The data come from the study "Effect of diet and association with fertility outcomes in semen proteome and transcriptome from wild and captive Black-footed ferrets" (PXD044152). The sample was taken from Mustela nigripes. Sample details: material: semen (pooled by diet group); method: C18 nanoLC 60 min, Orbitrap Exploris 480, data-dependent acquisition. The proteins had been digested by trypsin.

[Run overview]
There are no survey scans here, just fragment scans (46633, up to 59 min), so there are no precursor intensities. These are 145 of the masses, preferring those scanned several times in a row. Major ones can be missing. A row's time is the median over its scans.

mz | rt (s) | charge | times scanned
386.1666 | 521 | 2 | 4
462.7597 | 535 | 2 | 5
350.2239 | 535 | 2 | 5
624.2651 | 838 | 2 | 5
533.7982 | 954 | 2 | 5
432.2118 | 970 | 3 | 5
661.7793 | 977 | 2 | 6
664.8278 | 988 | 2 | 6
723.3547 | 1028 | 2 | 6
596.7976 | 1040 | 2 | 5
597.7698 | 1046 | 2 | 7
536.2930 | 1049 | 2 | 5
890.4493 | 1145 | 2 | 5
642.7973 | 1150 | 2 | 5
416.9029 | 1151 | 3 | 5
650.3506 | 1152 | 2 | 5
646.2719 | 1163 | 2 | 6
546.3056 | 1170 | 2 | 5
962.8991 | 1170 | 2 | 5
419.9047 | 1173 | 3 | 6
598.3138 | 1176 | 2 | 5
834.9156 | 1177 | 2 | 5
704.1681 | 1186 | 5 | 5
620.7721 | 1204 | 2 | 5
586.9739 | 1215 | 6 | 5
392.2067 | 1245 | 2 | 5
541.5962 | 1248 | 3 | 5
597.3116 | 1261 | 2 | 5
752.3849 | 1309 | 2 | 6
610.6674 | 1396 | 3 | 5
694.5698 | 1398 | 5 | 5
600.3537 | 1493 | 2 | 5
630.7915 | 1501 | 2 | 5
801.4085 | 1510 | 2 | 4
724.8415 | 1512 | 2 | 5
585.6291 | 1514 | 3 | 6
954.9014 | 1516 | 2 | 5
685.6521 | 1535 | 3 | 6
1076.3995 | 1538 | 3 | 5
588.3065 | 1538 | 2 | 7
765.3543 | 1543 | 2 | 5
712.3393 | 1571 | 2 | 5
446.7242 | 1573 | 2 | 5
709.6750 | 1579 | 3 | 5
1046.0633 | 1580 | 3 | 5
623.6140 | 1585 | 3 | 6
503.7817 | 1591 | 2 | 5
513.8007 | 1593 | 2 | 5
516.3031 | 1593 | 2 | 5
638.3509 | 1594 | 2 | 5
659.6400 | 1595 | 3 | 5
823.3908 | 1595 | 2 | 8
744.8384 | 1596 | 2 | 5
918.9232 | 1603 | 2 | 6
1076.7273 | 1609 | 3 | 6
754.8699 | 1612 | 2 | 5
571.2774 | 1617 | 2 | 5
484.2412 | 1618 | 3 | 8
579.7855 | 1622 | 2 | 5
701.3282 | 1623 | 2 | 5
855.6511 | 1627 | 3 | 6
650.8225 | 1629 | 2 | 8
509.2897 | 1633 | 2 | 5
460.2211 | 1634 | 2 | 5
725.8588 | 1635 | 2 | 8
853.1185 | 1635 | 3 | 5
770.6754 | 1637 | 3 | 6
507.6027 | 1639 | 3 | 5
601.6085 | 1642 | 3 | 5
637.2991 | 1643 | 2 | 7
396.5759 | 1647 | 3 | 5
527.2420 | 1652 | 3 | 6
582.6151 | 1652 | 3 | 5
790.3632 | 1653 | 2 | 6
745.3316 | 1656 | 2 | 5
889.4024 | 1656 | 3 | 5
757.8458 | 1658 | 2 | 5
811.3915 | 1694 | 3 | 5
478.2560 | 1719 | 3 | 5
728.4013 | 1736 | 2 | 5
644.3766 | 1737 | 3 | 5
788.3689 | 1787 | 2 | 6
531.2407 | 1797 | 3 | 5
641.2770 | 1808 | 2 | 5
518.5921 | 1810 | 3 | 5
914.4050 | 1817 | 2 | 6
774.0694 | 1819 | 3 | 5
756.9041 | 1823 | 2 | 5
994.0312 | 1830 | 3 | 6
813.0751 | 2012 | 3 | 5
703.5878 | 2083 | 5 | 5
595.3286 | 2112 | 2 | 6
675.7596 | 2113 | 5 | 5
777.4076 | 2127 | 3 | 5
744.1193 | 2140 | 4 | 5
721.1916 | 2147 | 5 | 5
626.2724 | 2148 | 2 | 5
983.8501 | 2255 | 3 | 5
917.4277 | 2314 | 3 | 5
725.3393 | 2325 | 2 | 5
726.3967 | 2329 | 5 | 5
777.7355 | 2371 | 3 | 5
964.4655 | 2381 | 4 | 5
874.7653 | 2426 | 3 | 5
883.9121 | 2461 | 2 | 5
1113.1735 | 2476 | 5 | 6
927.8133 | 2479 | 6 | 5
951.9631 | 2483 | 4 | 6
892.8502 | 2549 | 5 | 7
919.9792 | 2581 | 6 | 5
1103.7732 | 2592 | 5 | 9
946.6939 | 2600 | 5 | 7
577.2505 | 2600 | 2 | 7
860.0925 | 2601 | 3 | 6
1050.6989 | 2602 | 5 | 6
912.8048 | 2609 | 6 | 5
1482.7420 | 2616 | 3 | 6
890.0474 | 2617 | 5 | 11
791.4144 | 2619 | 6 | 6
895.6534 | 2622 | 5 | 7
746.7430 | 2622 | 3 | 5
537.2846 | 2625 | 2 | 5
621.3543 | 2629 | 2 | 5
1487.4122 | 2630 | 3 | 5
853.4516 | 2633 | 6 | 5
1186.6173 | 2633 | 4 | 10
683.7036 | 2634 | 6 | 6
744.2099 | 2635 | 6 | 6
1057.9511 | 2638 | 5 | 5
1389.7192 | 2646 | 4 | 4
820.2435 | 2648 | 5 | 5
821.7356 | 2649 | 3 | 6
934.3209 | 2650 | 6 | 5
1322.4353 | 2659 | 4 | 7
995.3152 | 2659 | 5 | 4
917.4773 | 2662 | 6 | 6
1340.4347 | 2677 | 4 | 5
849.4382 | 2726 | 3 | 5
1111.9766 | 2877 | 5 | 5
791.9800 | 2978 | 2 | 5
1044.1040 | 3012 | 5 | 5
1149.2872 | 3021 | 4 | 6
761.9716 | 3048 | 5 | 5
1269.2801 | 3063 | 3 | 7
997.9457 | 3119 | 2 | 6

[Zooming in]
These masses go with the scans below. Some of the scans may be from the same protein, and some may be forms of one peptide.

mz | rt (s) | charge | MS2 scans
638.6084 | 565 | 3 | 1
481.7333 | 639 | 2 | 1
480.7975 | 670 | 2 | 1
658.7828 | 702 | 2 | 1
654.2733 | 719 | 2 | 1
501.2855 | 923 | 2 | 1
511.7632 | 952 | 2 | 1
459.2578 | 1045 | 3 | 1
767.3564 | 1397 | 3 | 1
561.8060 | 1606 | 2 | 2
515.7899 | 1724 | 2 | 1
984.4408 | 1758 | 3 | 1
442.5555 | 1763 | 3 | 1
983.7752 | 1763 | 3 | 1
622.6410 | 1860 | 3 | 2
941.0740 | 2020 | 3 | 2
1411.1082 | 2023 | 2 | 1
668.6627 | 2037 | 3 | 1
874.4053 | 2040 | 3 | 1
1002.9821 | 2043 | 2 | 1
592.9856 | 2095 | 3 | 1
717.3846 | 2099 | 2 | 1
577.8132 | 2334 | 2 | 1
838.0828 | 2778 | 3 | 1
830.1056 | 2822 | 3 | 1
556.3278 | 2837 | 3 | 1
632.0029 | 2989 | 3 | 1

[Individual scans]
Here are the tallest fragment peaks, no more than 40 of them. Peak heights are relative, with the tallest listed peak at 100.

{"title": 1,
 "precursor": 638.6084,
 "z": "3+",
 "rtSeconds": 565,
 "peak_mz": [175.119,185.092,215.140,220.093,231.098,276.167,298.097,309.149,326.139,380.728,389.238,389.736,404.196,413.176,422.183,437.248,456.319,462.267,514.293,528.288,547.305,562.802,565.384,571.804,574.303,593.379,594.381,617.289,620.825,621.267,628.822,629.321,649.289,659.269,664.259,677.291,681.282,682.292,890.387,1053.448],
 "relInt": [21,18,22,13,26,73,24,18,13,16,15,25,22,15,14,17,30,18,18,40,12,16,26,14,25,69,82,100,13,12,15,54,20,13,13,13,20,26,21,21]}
Labelled peaks:
y1 175.119
a2 215.140
y2 276.167
y5(2+) 309.149
b7-H2O(2+) 422.183
y5 617.289
b5-H2O 659.269
y8 890.387
y9 1053.448
Call: EIHC(+57.02)HPSYGTDPEDTR (strong)

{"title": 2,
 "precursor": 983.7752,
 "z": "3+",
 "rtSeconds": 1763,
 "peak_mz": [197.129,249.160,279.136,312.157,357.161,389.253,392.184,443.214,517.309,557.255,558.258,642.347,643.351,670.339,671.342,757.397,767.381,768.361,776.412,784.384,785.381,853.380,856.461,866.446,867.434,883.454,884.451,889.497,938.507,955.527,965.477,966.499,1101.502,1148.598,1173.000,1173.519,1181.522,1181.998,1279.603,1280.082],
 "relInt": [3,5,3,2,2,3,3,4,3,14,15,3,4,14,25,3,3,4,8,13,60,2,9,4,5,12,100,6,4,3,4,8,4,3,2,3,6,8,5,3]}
Labelled peaks:
a2 249.160
y3 389.253
b3 392.184
y4 517.309
y6 776.412
y7 889.497
y19(2+) 1101.502
y9 1148.598
y20-NH3(2+) 1173.000
y20(2+) 1181.522
Call: IYDPVC(+57.02)GTDGETYSNEC(+57.02)VLC(+57.02)VQNKK (strong)

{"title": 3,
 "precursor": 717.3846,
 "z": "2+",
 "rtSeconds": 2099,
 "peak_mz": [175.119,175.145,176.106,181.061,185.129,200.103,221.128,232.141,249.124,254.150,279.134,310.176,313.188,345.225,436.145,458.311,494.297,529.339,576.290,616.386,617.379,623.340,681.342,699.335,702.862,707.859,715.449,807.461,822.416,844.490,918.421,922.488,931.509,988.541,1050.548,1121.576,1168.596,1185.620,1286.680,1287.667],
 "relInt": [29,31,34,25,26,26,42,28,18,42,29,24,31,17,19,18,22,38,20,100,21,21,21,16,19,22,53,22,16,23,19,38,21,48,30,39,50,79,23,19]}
Labelled peaks:
b2 185.129
y2 310.176
b3 313.188
y4 494.297
y5 623.340
y7 807.461
y8 922.488
y9 1050.548
y10 1121.576
b12 1287.667
Call: LAQAQDALEALYK (very strong)

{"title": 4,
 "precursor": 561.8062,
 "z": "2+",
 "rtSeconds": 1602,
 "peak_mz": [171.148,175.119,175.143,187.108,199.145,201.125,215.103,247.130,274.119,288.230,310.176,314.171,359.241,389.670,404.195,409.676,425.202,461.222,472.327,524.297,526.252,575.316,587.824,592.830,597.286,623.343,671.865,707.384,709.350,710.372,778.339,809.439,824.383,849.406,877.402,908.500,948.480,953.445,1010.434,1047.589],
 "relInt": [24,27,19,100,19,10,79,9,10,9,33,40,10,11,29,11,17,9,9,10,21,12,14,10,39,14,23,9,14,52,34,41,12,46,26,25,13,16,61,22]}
Labelled peaks:
internal VV-CO 171.148
a2 187.108
internal VV 199.145
b2 215.103
y2 310.176
b3 314.171
y3 425.202
y4 526.252
y5 597.286
y6 710.372
y7 809.439
y8 908.500
Call: DVVVLATDYK (very strong)

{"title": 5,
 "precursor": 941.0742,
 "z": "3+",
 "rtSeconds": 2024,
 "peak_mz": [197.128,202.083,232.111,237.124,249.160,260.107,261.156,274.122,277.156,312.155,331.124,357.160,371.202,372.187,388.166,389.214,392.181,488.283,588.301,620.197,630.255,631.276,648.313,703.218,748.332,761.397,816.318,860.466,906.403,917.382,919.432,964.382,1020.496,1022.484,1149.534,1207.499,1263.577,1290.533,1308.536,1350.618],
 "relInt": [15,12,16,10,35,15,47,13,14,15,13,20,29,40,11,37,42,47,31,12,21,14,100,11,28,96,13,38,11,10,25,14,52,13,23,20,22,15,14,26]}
Against scan 2, this peptide measures about 128.10 Da lighter. Recurring here: scan 2's b3. Shifted by that mass: that scan's y3 to 261.156 (y2 here), y4 to 389.214 (y3 here), y6 to 648.313 (y5 here), y7 to 761.397 (y6 here), y9 to 1020.496 (y8 here).
Labelled peaks:
internal PV 197.128
internal SN 202.083
internal VC(+57.02)-CO 232.111
a2 249.160
internal VC(+57.02) 260.107
y2 261.156
internal LC(+57.02) 274.122
b2 277.156
internal DPV 312.155
internal SNE 331.124
internal PVC(+57.02) 357.160
y3-H2O 371.202
y3-NH3 372.187
internal C(+57.02)VQ 388.166
y3 389.214
b3 392.181
y4 488.283
b5 588.301
internal PVC(+57.02)GTD 630.255
y5 648.313
b6 748.332
y6 761.397
y7 860.466
b8 906.403
y8 1020.496
y9 1149.534
b11 1207.499
y10 1263.577
b12-H2O 1290.533
b12 1308.536
y11 1350.618
Call: IYDPVC(+57.02)GTDGETYSNEC(+57.02)VLC(+57.02)VQNK (very strong)

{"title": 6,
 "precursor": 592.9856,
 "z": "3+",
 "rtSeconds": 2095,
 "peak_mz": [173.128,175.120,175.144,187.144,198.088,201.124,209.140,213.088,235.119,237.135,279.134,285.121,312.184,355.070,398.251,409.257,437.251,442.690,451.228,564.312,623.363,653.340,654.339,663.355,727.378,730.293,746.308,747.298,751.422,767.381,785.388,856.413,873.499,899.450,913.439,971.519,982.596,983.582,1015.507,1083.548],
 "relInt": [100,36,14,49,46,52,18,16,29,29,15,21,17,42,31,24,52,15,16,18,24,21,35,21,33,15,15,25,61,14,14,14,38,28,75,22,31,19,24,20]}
Labelled peaks:
y1 175.120
b6(2+) 312.184
b4 398.251
y3 451.228
y4 564.312
b6 623.363
y5 727.378
b8 751.422
y6 856.413
y7 913.439
y9 1083.548
Call: RLAGPQAGLGEYLFER (very strong)

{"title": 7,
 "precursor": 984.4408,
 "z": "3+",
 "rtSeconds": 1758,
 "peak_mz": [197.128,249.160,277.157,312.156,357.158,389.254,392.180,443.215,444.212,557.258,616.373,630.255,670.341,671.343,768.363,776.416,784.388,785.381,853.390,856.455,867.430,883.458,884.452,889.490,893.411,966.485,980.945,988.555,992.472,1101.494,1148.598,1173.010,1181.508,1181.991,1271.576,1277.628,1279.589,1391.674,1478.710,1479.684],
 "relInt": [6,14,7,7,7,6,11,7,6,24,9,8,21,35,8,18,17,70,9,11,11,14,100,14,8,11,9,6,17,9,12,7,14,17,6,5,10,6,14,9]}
Labelled peaks:
a2 249.160
b2 277.157
internal DPV 312.156
internal PVC(+57.02) 357.158
y3 389.254
b3 392.180
y5 616.373
internal PVC(+57.02)GTD 630.255
y6 776.416
y7 889.490
y8 988.555
y19(2+) 1101.494
y9 1148.598
y20-NH3(2+) 1173.010
y20(2+) 1181.508
y10 1277.628
y22(2+) 1279.589
y11 1391.674
y12 1478.710
Call: IYDPVC(+57.02)GTDGETYSNEC(+57.02)VLC(+57.02)VQNKK selected as M+2 (very strong)

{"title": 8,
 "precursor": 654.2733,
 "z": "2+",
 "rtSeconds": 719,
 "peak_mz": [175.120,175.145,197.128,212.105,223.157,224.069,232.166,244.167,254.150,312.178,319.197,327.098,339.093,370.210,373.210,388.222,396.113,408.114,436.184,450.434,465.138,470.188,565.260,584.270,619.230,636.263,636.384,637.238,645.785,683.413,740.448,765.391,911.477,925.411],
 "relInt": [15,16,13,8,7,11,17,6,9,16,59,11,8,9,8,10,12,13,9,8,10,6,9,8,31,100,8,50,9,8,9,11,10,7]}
Labelled peaks: no assignments
Call: no reliable match

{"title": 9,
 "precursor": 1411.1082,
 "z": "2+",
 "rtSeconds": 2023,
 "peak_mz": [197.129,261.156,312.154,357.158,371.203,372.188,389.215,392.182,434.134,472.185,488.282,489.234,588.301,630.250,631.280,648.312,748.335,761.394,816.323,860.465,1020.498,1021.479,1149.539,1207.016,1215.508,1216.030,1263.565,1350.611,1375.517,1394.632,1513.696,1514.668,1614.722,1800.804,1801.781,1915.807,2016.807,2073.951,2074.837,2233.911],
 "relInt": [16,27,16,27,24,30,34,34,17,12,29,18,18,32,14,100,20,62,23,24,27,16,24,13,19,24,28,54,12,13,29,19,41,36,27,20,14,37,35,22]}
The same neutral mass as scan 5, at another charge and at about the same time. The peaks in common include that scan's y4, y5, y6, y7, y8, y9, y10 and y11.
Labelled peaks:
internal PV 197.129
y2 261.156
internal DPV 312.154
internal PVC(+57.02) 357.158
y3-H2O 371.203
y3-NH3 372.188
y3 389.215
b3 392.182
internal C(+57.02)GTD 434.134
internal DPVC(+57.02) 472.185
y4 488.282
b4 489.234
b5 588.301
internal PVC(+57.02)GTD 630.250
y5-NH3 631.280
y5 648.312
b6 748.335
y6 761.394
y7 860.465
y8 1020.498
y9 1149.539
y21-NH3(2+) 1207.016
y21(2+) 1215.508
y10 1263.565
y11 1350.611
y12 1513.696
y13 1614.722
y15 1800.804
y16 1915.807
y19 2233.911
Call: IYDPVC(+57.02)GTDGETYSNEC(+57.02)VLC(+57.02)VQNK (very strong)

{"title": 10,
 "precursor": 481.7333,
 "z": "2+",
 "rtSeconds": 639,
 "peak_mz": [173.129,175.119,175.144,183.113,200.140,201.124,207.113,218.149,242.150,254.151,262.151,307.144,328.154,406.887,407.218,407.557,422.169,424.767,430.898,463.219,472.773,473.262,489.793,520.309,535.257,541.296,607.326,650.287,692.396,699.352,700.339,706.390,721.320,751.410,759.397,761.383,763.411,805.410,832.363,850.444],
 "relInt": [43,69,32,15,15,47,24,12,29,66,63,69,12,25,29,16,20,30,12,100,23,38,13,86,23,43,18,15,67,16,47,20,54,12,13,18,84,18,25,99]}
Labelled peaks:
b2 242.150
y2 307.144
y3 422.169
y4 535.257
b5 541.296
y5 650.287
y6 721.320
y7-NH3 832.363
Call: LQADIDC(+57.02)K (very strong)

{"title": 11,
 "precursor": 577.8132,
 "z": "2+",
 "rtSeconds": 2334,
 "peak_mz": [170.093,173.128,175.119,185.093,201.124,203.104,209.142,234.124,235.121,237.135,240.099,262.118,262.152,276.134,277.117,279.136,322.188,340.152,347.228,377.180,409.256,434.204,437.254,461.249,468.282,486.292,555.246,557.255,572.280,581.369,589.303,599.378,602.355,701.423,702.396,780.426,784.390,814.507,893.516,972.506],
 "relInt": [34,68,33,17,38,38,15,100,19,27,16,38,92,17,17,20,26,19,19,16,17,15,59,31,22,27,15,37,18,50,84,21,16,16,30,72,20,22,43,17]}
Labelled peaks:
y1 175.119
y2 262.152
b3 340.152
y4 461.249
y5-NH3 572.280
y5 589.303
y6 702.396
Call: (-17.03)-QLDLIQQASR (very strong)

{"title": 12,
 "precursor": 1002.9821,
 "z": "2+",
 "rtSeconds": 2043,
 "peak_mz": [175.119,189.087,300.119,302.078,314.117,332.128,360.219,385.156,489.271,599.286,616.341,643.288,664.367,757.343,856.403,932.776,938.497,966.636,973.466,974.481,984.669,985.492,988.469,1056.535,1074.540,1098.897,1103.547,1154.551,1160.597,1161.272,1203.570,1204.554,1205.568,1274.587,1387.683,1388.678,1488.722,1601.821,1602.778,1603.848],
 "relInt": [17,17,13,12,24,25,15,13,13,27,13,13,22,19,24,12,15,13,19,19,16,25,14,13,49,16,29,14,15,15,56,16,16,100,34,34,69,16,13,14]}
Labelled peaks:
y1 175.119
b3-H2O 314.117
b3 332.128
b4-H2O 385.156
b6-H2O 599.286
y5 616.341
y8 973.466
y10 1203.570
y11 1274.587
y12 1387.683
y12 13C 1388.678
y13 1488.722
y14 1601.821
Call: EAMALTIAETNNELEAQR selected as M+1 (strong)

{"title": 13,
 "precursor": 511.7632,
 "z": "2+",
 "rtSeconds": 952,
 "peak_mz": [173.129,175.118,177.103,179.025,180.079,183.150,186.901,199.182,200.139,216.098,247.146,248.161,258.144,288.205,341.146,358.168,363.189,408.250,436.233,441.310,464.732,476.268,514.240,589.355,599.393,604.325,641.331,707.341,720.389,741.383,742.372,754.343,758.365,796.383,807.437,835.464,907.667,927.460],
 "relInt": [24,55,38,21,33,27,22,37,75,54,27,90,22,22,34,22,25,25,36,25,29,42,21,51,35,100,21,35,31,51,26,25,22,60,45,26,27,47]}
Labelled peaks:
b2 216.098
y2 248.161
y3 363.189
y4 476.268
y5 589.355
y6 720.389
y7 807.437
Call: TNSMLLDTK (very strong)

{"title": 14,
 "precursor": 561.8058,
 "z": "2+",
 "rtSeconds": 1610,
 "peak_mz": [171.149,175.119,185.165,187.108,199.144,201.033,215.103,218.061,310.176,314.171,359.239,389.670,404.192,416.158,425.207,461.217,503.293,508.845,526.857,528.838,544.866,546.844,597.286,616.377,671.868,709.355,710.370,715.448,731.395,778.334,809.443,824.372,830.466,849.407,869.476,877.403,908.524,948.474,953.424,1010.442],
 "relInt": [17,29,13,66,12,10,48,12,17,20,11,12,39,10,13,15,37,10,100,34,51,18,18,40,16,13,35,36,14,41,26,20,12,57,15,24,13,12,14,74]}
The same precursor as scan 4 and at about the same time. Shared peaks include that scan's b2, b3, y2, y3, y5, y6 and y7.
Labelled peaks:
a2 187.108
b2 215.103
y2 310.176
b3 314.171
y3 425.207
y5 597.286
y6 710.370
y7 809.443
y8 908.524
Call: DVVVLATDYK (very strong)

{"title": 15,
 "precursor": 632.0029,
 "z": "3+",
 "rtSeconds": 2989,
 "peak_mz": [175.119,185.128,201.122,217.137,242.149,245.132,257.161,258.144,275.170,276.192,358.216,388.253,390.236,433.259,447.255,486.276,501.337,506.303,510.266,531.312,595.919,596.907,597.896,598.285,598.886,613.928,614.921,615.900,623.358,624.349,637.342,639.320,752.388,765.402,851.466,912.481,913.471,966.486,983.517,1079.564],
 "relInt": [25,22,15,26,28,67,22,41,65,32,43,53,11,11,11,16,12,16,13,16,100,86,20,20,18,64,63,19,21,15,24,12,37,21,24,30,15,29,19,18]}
Labelled peaks:
y1 175.119
b2 201.122
y4 506.303
y5 637.342
y6 765.402
y7 912.481
y8-NH3 966.486
y8 983.517
y9-NH3 1079.564
Call: LSPDSVAQLAFQMAFLR (strong)

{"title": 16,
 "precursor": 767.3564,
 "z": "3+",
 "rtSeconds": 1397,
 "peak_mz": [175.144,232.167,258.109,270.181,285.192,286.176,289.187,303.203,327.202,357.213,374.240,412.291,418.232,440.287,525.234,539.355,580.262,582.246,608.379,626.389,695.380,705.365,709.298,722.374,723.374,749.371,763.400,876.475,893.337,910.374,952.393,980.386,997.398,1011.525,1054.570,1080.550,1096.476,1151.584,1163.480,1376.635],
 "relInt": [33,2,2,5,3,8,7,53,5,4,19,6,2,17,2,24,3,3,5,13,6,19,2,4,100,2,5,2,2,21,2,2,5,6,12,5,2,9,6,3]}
Labelled peaks:
y4 580.262
y9(2+) 582.246
y5 709.298
b6 763.400
b7 876.475
y7 952.393
y9 1163.480
Call: KTEIQYLTC(+57.02)PNDQEC(+57.02)C(+57.02)LK (strong)

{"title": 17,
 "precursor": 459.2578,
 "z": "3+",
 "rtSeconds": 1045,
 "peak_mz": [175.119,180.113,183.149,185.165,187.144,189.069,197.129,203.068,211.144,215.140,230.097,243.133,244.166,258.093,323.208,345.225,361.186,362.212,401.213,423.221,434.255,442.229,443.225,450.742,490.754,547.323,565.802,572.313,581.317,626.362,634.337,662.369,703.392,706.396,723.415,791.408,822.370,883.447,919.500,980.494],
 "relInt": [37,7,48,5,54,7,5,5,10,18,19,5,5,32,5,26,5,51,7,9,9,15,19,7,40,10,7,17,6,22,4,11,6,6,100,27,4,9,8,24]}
Labelled peaks:
y1 175.119
a2 187.144
b2-H2O 197.129
b2 215.140
y3 434.255
y9-H2O(2+) 572.313
y9(2+) 581.317
y5 662.369
y6 791.408
y7 919.500
Call: TLELKEDIMKR (strong)
Apparently also in the isolation window: GMPLPC(+57.02)PPKPER/3 at m/z 460.24, with b2 189.069, y3 401.213, y5 626.362, y6 723.415, y7 883.447, y8 980.494

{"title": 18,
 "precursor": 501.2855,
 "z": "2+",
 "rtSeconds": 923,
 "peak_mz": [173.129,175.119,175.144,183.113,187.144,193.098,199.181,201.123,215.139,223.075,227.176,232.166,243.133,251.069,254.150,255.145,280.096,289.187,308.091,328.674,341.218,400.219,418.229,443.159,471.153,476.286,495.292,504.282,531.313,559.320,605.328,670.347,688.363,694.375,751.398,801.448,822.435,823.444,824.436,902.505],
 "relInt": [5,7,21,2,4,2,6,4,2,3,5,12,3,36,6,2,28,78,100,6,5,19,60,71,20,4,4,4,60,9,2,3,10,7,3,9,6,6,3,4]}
Labelled peaks:
a2 173.129
y1 175.119
b2-H2O 183.113
b2 201.123
y2-NH3 255.145
y5 559.320
y6-H2O 670.347
y6 688.363
y7 801.448
Call: VTLETVSPR (strong)

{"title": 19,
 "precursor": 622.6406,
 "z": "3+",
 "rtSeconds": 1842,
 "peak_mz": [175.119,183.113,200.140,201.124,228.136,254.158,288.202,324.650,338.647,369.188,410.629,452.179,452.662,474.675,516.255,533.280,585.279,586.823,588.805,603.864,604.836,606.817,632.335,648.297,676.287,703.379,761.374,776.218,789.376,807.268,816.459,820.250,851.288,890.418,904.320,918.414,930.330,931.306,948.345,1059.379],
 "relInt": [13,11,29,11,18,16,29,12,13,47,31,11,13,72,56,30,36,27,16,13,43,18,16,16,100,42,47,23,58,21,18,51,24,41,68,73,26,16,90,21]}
Labelled peaks:
y1 175.119
a3 200.140
b3 228.136
y2 288.202
y5 632.335
y6 703.379
y7 816.459
Call: GAVDGQFSDTALAQTDIR selected as M+1 (strong)

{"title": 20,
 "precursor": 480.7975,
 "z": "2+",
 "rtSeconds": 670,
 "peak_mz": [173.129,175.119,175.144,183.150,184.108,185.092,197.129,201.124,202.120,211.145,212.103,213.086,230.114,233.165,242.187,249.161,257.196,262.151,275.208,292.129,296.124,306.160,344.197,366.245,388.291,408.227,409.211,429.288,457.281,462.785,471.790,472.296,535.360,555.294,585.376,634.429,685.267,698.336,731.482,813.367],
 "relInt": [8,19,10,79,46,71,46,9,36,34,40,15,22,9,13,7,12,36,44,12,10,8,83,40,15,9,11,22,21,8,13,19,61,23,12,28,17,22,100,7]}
Labelled peaks:
internal PV 197.129
a2 202.120
b2-H2O 212.103
b2-NH3 213.086
b2 230.114
internal IK 242.187
y2-H2O 257.196
y2 275.208
internal PVF 344.197
y6(2+) 366.245
y3 388.291
b4-H2O 408.227
b4-NH3 409.211
internal PVFI 457.281
precursor-H2O(2+) 471.790
y4 535.360
b5-H2O 555.294
internal PVFIK 585.376
y5 634.429
y6 731.482
Call: QTPVFIKK (very strong)

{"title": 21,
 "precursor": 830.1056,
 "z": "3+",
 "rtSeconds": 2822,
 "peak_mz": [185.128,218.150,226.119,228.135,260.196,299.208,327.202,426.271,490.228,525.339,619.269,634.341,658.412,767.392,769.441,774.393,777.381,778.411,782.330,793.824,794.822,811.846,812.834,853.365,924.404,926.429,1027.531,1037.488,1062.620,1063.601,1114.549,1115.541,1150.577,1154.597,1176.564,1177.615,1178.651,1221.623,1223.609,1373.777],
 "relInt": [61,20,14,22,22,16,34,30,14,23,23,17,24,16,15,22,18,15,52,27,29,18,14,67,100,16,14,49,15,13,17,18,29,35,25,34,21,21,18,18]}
Labelled peaks:
internal LA 185.128
b3 228.135
a4 299.208
b4 327.202
b5 426.271
y4 490.228
b6 525.339
y5 619.269
y6 782.330
y7 853.365
y8 924.404
y9 1037.488
y10 1150.577
b12 1154.597
y11 1221.623
Call: VGAVVVGLEDSQLALIAAYEEEGR (very strong)

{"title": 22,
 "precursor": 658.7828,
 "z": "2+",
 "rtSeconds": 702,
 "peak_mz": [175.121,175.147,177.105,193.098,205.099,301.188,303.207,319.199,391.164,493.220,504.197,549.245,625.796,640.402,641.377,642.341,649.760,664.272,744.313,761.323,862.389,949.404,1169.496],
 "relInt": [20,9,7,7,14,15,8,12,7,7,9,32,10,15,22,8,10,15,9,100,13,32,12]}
Labelled peaks:
a2 177.105
b2 205.099
y5 549.245
y6 664.272
y7 761.323
y9 949.404
y11 1169.496
Call: FGYSTPDGGC(+57.02)QK (very strong)

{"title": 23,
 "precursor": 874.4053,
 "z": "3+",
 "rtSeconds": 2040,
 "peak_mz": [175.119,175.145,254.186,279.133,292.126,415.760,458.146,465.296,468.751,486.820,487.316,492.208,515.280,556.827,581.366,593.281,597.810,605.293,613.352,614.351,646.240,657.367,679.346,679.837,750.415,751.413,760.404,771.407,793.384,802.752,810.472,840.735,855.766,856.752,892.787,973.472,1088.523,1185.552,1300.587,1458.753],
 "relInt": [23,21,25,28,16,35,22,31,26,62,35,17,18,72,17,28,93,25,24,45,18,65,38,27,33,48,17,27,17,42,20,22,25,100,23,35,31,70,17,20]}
Labelled peaks:
y1 175.119
b4 492.208
y11(2+) 593.281
b5 605.293
y6 657.367
y7 771.407
y9 973.472
y11 1185.552
y12 1300.587
Call: FTDQLVLDGTGSSDPDSDNPSQGLR (strong)

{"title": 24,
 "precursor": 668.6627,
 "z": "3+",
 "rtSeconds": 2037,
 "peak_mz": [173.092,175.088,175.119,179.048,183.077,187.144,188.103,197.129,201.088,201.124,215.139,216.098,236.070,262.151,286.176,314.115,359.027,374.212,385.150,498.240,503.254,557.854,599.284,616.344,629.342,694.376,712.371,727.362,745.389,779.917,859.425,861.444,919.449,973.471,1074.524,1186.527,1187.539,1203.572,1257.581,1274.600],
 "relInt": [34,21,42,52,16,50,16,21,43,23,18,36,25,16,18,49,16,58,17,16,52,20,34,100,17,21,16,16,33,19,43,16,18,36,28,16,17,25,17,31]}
Labelled peaks:
a2 173.092
y1 175.119
b2-H2O 183.077
internal LT-CO 187.144
internal TN-CO 188.103
internal LT-H2O 197.129
b2 201.088
internal LT 215.139
internal TN 216.098
internal ALT 286.176
b3-H2O 314.115
y3 374.212
b4-H2O 385.150
b5-H2O 498.240
y4 503.254
b6-H2O 599.284
y5 616.344
b7-H2O 712.371
y6-H2O 727.362
y6 745.389
y7 859.425
y8 973.471
y9 1074.524
y10-NH3 1186.527
y10-NH3 13C 1187.539
y10 1203.572
y11-NH3 1257.581
y11 1274.600
Call: EAMALTIAETNNELEAQR (very strong)

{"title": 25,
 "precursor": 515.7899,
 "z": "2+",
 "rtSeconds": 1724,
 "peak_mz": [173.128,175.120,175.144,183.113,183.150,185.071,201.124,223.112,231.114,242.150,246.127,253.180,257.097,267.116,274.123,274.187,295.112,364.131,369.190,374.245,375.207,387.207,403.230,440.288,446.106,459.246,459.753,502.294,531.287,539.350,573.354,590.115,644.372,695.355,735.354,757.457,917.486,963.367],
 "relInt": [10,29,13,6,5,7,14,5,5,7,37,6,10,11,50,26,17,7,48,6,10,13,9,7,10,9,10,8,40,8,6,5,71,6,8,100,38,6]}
Labelled peaks:
y1 175.120
internal LQ 242.150
a2 246.127
b2 274.123
y2 274.187
b3-H2O 369.190
b3 387.207
y3 403.230
y7(2+) 459.246
y4 531.287
y5 644.372
y6 757.457
y7 917.486
Call: LC(+57.02)LLQEVR (very strong)

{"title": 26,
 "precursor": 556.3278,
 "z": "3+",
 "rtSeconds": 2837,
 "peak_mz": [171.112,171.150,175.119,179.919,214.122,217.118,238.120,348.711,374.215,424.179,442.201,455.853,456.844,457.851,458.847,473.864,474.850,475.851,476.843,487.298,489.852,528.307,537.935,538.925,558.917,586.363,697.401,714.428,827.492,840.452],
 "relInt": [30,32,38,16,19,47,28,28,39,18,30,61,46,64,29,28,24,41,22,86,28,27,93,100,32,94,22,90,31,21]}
Labelled peaks:
a2 171.150
y1 175.119
y3 374.215
y4 487.298
y5 586.363
y6-NH3 697.401
y6 714.428
b8 840.452
Call: VVC(+57.02)LPASLLQVIAQR (strong)

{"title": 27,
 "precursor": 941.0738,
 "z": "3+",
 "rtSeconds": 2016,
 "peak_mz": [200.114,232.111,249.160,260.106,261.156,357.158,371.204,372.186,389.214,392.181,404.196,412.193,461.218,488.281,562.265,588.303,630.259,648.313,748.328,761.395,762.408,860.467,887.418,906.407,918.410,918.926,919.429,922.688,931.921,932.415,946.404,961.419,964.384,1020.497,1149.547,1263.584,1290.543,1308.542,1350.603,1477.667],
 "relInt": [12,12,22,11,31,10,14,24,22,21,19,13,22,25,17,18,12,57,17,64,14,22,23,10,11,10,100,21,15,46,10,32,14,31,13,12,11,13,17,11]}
The same precursor as scan 5 and at about the same time. Shared peaks include that scan's y4, y5, y6, y7, y8, y9, y10 and y11.
Labelled peaks:
internal VC(+57.02)-CO 232.111
a2 249.160
internal VC(+57.02) 260.106
y2 261.156
internal PVC(+57.02) 357.158
y3-H2O 371.204
y3-NH3 372.186
y3 389.214
b3 392.181
y4 488.281
b5 588.303
internal PVC(+57.02)GTD 630.259
y5 648.313
b6 748.328
y6 761.395
y7 860.467
b8 906.407
y8 1020.497
y9 1149.547
y10 1263.584
b12-H2O 1290.543
b12 1308.542
y11 1350.603
Call: IYDPVC(+57.02)GTDGETYSNEC(+57.02)VLC(+57.02)VQNK (very strong)

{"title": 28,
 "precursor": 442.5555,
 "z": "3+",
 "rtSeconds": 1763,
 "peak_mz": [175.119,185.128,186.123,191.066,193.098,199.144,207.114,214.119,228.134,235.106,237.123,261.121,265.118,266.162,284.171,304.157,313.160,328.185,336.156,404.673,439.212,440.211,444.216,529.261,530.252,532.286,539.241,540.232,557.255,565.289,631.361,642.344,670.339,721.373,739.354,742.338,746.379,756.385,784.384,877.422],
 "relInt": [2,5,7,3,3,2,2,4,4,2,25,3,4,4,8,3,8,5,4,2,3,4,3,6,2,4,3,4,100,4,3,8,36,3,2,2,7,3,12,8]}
Labelled peaks:
a2 237.123
b2 265.118
y2-H2O 266.162
y2 284.171
b3 336.156
y7(2+) 439.212
y4 532.286
y5 631.361
y6 746.379
y7 877.422
Call: TYAIMDVTFHK (very strong)

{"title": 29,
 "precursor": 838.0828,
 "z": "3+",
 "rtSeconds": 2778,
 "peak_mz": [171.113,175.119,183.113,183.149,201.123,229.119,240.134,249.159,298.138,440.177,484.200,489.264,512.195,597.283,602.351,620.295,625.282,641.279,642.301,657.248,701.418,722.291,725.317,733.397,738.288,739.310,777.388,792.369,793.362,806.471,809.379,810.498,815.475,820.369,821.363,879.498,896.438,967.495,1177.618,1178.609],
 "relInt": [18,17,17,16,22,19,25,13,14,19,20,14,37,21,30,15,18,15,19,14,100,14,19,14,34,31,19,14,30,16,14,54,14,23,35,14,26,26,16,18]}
Labelled peaks:
y1 175.119
a2 249.159
y5 620.295
y6 733.397
b7 793.362
y7 896.438
y8 967.495
y10 1177.618
Call: YILSDNSPAPEFPLAYLTTENR selected as M+1 (moderate); else YILSDN(+0.98)SPAPEFPLAYLTTENR (very weak)
The 1 Da shift has two readings: isotope or deamidation.

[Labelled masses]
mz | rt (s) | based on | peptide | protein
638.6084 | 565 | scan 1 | EIHC(+57.02)HPSYGTDPEDTR | Polycystin family receptor for egg jelly (A0A8U0NBS7)
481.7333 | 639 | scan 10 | LQADIDC(+57.02)K | TEKT2
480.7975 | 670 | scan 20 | QTPVFIKK | SPINK1
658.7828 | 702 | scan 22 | FGYSTPDGGC(+57.02)QK | Lipocalin/cytosolic fatty-acid binding domain-containing protein (M3YHH2)
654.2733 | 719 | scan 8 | unassigned | -
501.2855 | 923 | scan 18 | VTLETVSPR | Polycystin family receptor for egg jelly (A0A8U0NBS7)
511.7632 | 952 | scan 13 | TNSMLLDTK | TEKT2
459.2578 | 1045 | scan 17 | TLELKEDIMKR | Lipocalin/cytosolic fatty-acid binding domain-containing protein (M3YIF5)
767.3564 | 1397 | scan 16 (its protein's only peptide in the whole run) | KTEIQYLTC(+57.02)PNDQEC(+57.02)C(+57.02)LK | DEFB116 (rests on one peptide)
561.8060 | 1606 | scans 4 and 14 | DVVVLATDYK | Lipocalin/cytosolic fatty-acid binding domain-containing protein (M3YIF5)
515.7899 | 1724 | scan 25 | LC(+57.02)LLQEVR | TEKT2
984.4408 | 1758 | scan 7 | IYDPVC(+57.02)GTDGETYSNEC(+57.02)VLC(+57.02)VQNKK selected as M+2 | SPINK1
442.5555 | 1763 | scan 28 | TYAIMDVTFHK | Lipocalin/cytosolic fatty-acid binding domain-containing protein (M3YIF5)
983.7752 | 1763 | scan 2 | IYDPVC(+57.02)GTDGETYSNEC(+57.02)VLC(+57.02)VQNKK | SPINK1
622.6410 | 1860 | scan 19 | GAVDGQFSDTALAQTDIR selected as M+1 | Lipocalin/cytosolic fatty-acid binding domain-containing protein (M3YHH2)
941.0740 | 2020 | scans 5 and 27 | IYDPVC(+57.02)GTDGETYSNEC(+57.02)VLC(+57.02)VQNK | SPINK1
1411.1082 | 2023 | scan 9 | IYDPVC(+57.02)GTDGETYSNEC(+57.02)VLC(+57.02)VQNK | SPINK1
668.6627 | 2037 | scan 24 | EAMALTIAETNNELEAQR | TEKT2
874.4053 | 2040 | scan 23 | FTDQLVLDGTGSSDPDSDNPSQGLR | Polycystin family receptor for egg jelly (A0A8U0NBS7)
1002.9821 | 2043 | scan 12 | EAMALTIAETNNELEAQR selected as M+1 | TEKT2
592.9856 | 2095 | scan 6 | RLAGPQAGLGEYLFER | FTL
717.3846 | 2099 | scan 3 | LAQAQDALEALYK | TEKT2
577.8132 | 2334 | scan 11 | (-17.03)-QLDLIQQASR | Polycystin family receptor for egg jelly (A0A8U0NBS7)
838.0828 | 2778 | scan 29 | YILSDNSPAPEFPLAYLTTENR selected as M+1 (uncertain) | CPT2, if the peptide is right
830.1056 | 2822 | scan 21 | VGAVVVGLEDSQLALIAAYEEEGR | Lipocalin/cytosolic fatty-acid binding domain-containing protein (M3YIF5)
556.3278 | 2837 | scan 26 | VVC(+57.02)LPASLLQVIAQR | Polycystin family receptor for egg jelly (A0A8U0NBS7)
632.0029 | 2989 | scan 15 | LSPDSVAQLAFQMAFLR | CPT2

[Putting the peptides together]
- Scans 1, 11, 18, 23 and 26: 5 peptides of Polycystin family receptor for egg jelly (LOC101688275, A0A8U0NBS7, Mustela putorius). These scans cover residues 354-378, 1064-1078, 1152-1161, 1466-1474 and 1826-1841 of its 2259 residues.
- Scans 2, 5, 7, 9, 20 and 27: 3 peptides of Serine protease inhibitor Kazal-type 1 (SPINK1, M3Y8P9, Mustela putorius). These scans cover residues 42-66 and 68-75 of its 79 residues.
- Scans 3, 10, 12, 13, 24 and 25: 5 peptides of Tektin (TEKT2, M3YTQ3, Mustela putorius). These scans cover residues 162-169, 242-259, 357-369 and 374-390 of its 431 residues.
- Scans 4, 14, 17, 21 and 28: 4 peptides of Lipocalin/cytosolic fatty-acid binding domain-containing protein (M3YIF5, Mustela putorius). These scans cover residues 65-88, 115-135 and 149-159 of its 192 residues.
- Scans 19 and 22: 2 peptides of Lipocalin/cytosolic fatty-acid binding domain-containing protein (M3YHH2, Mustela putorius). These scans cover residues 76-87 and 95-112 of its 186 residues.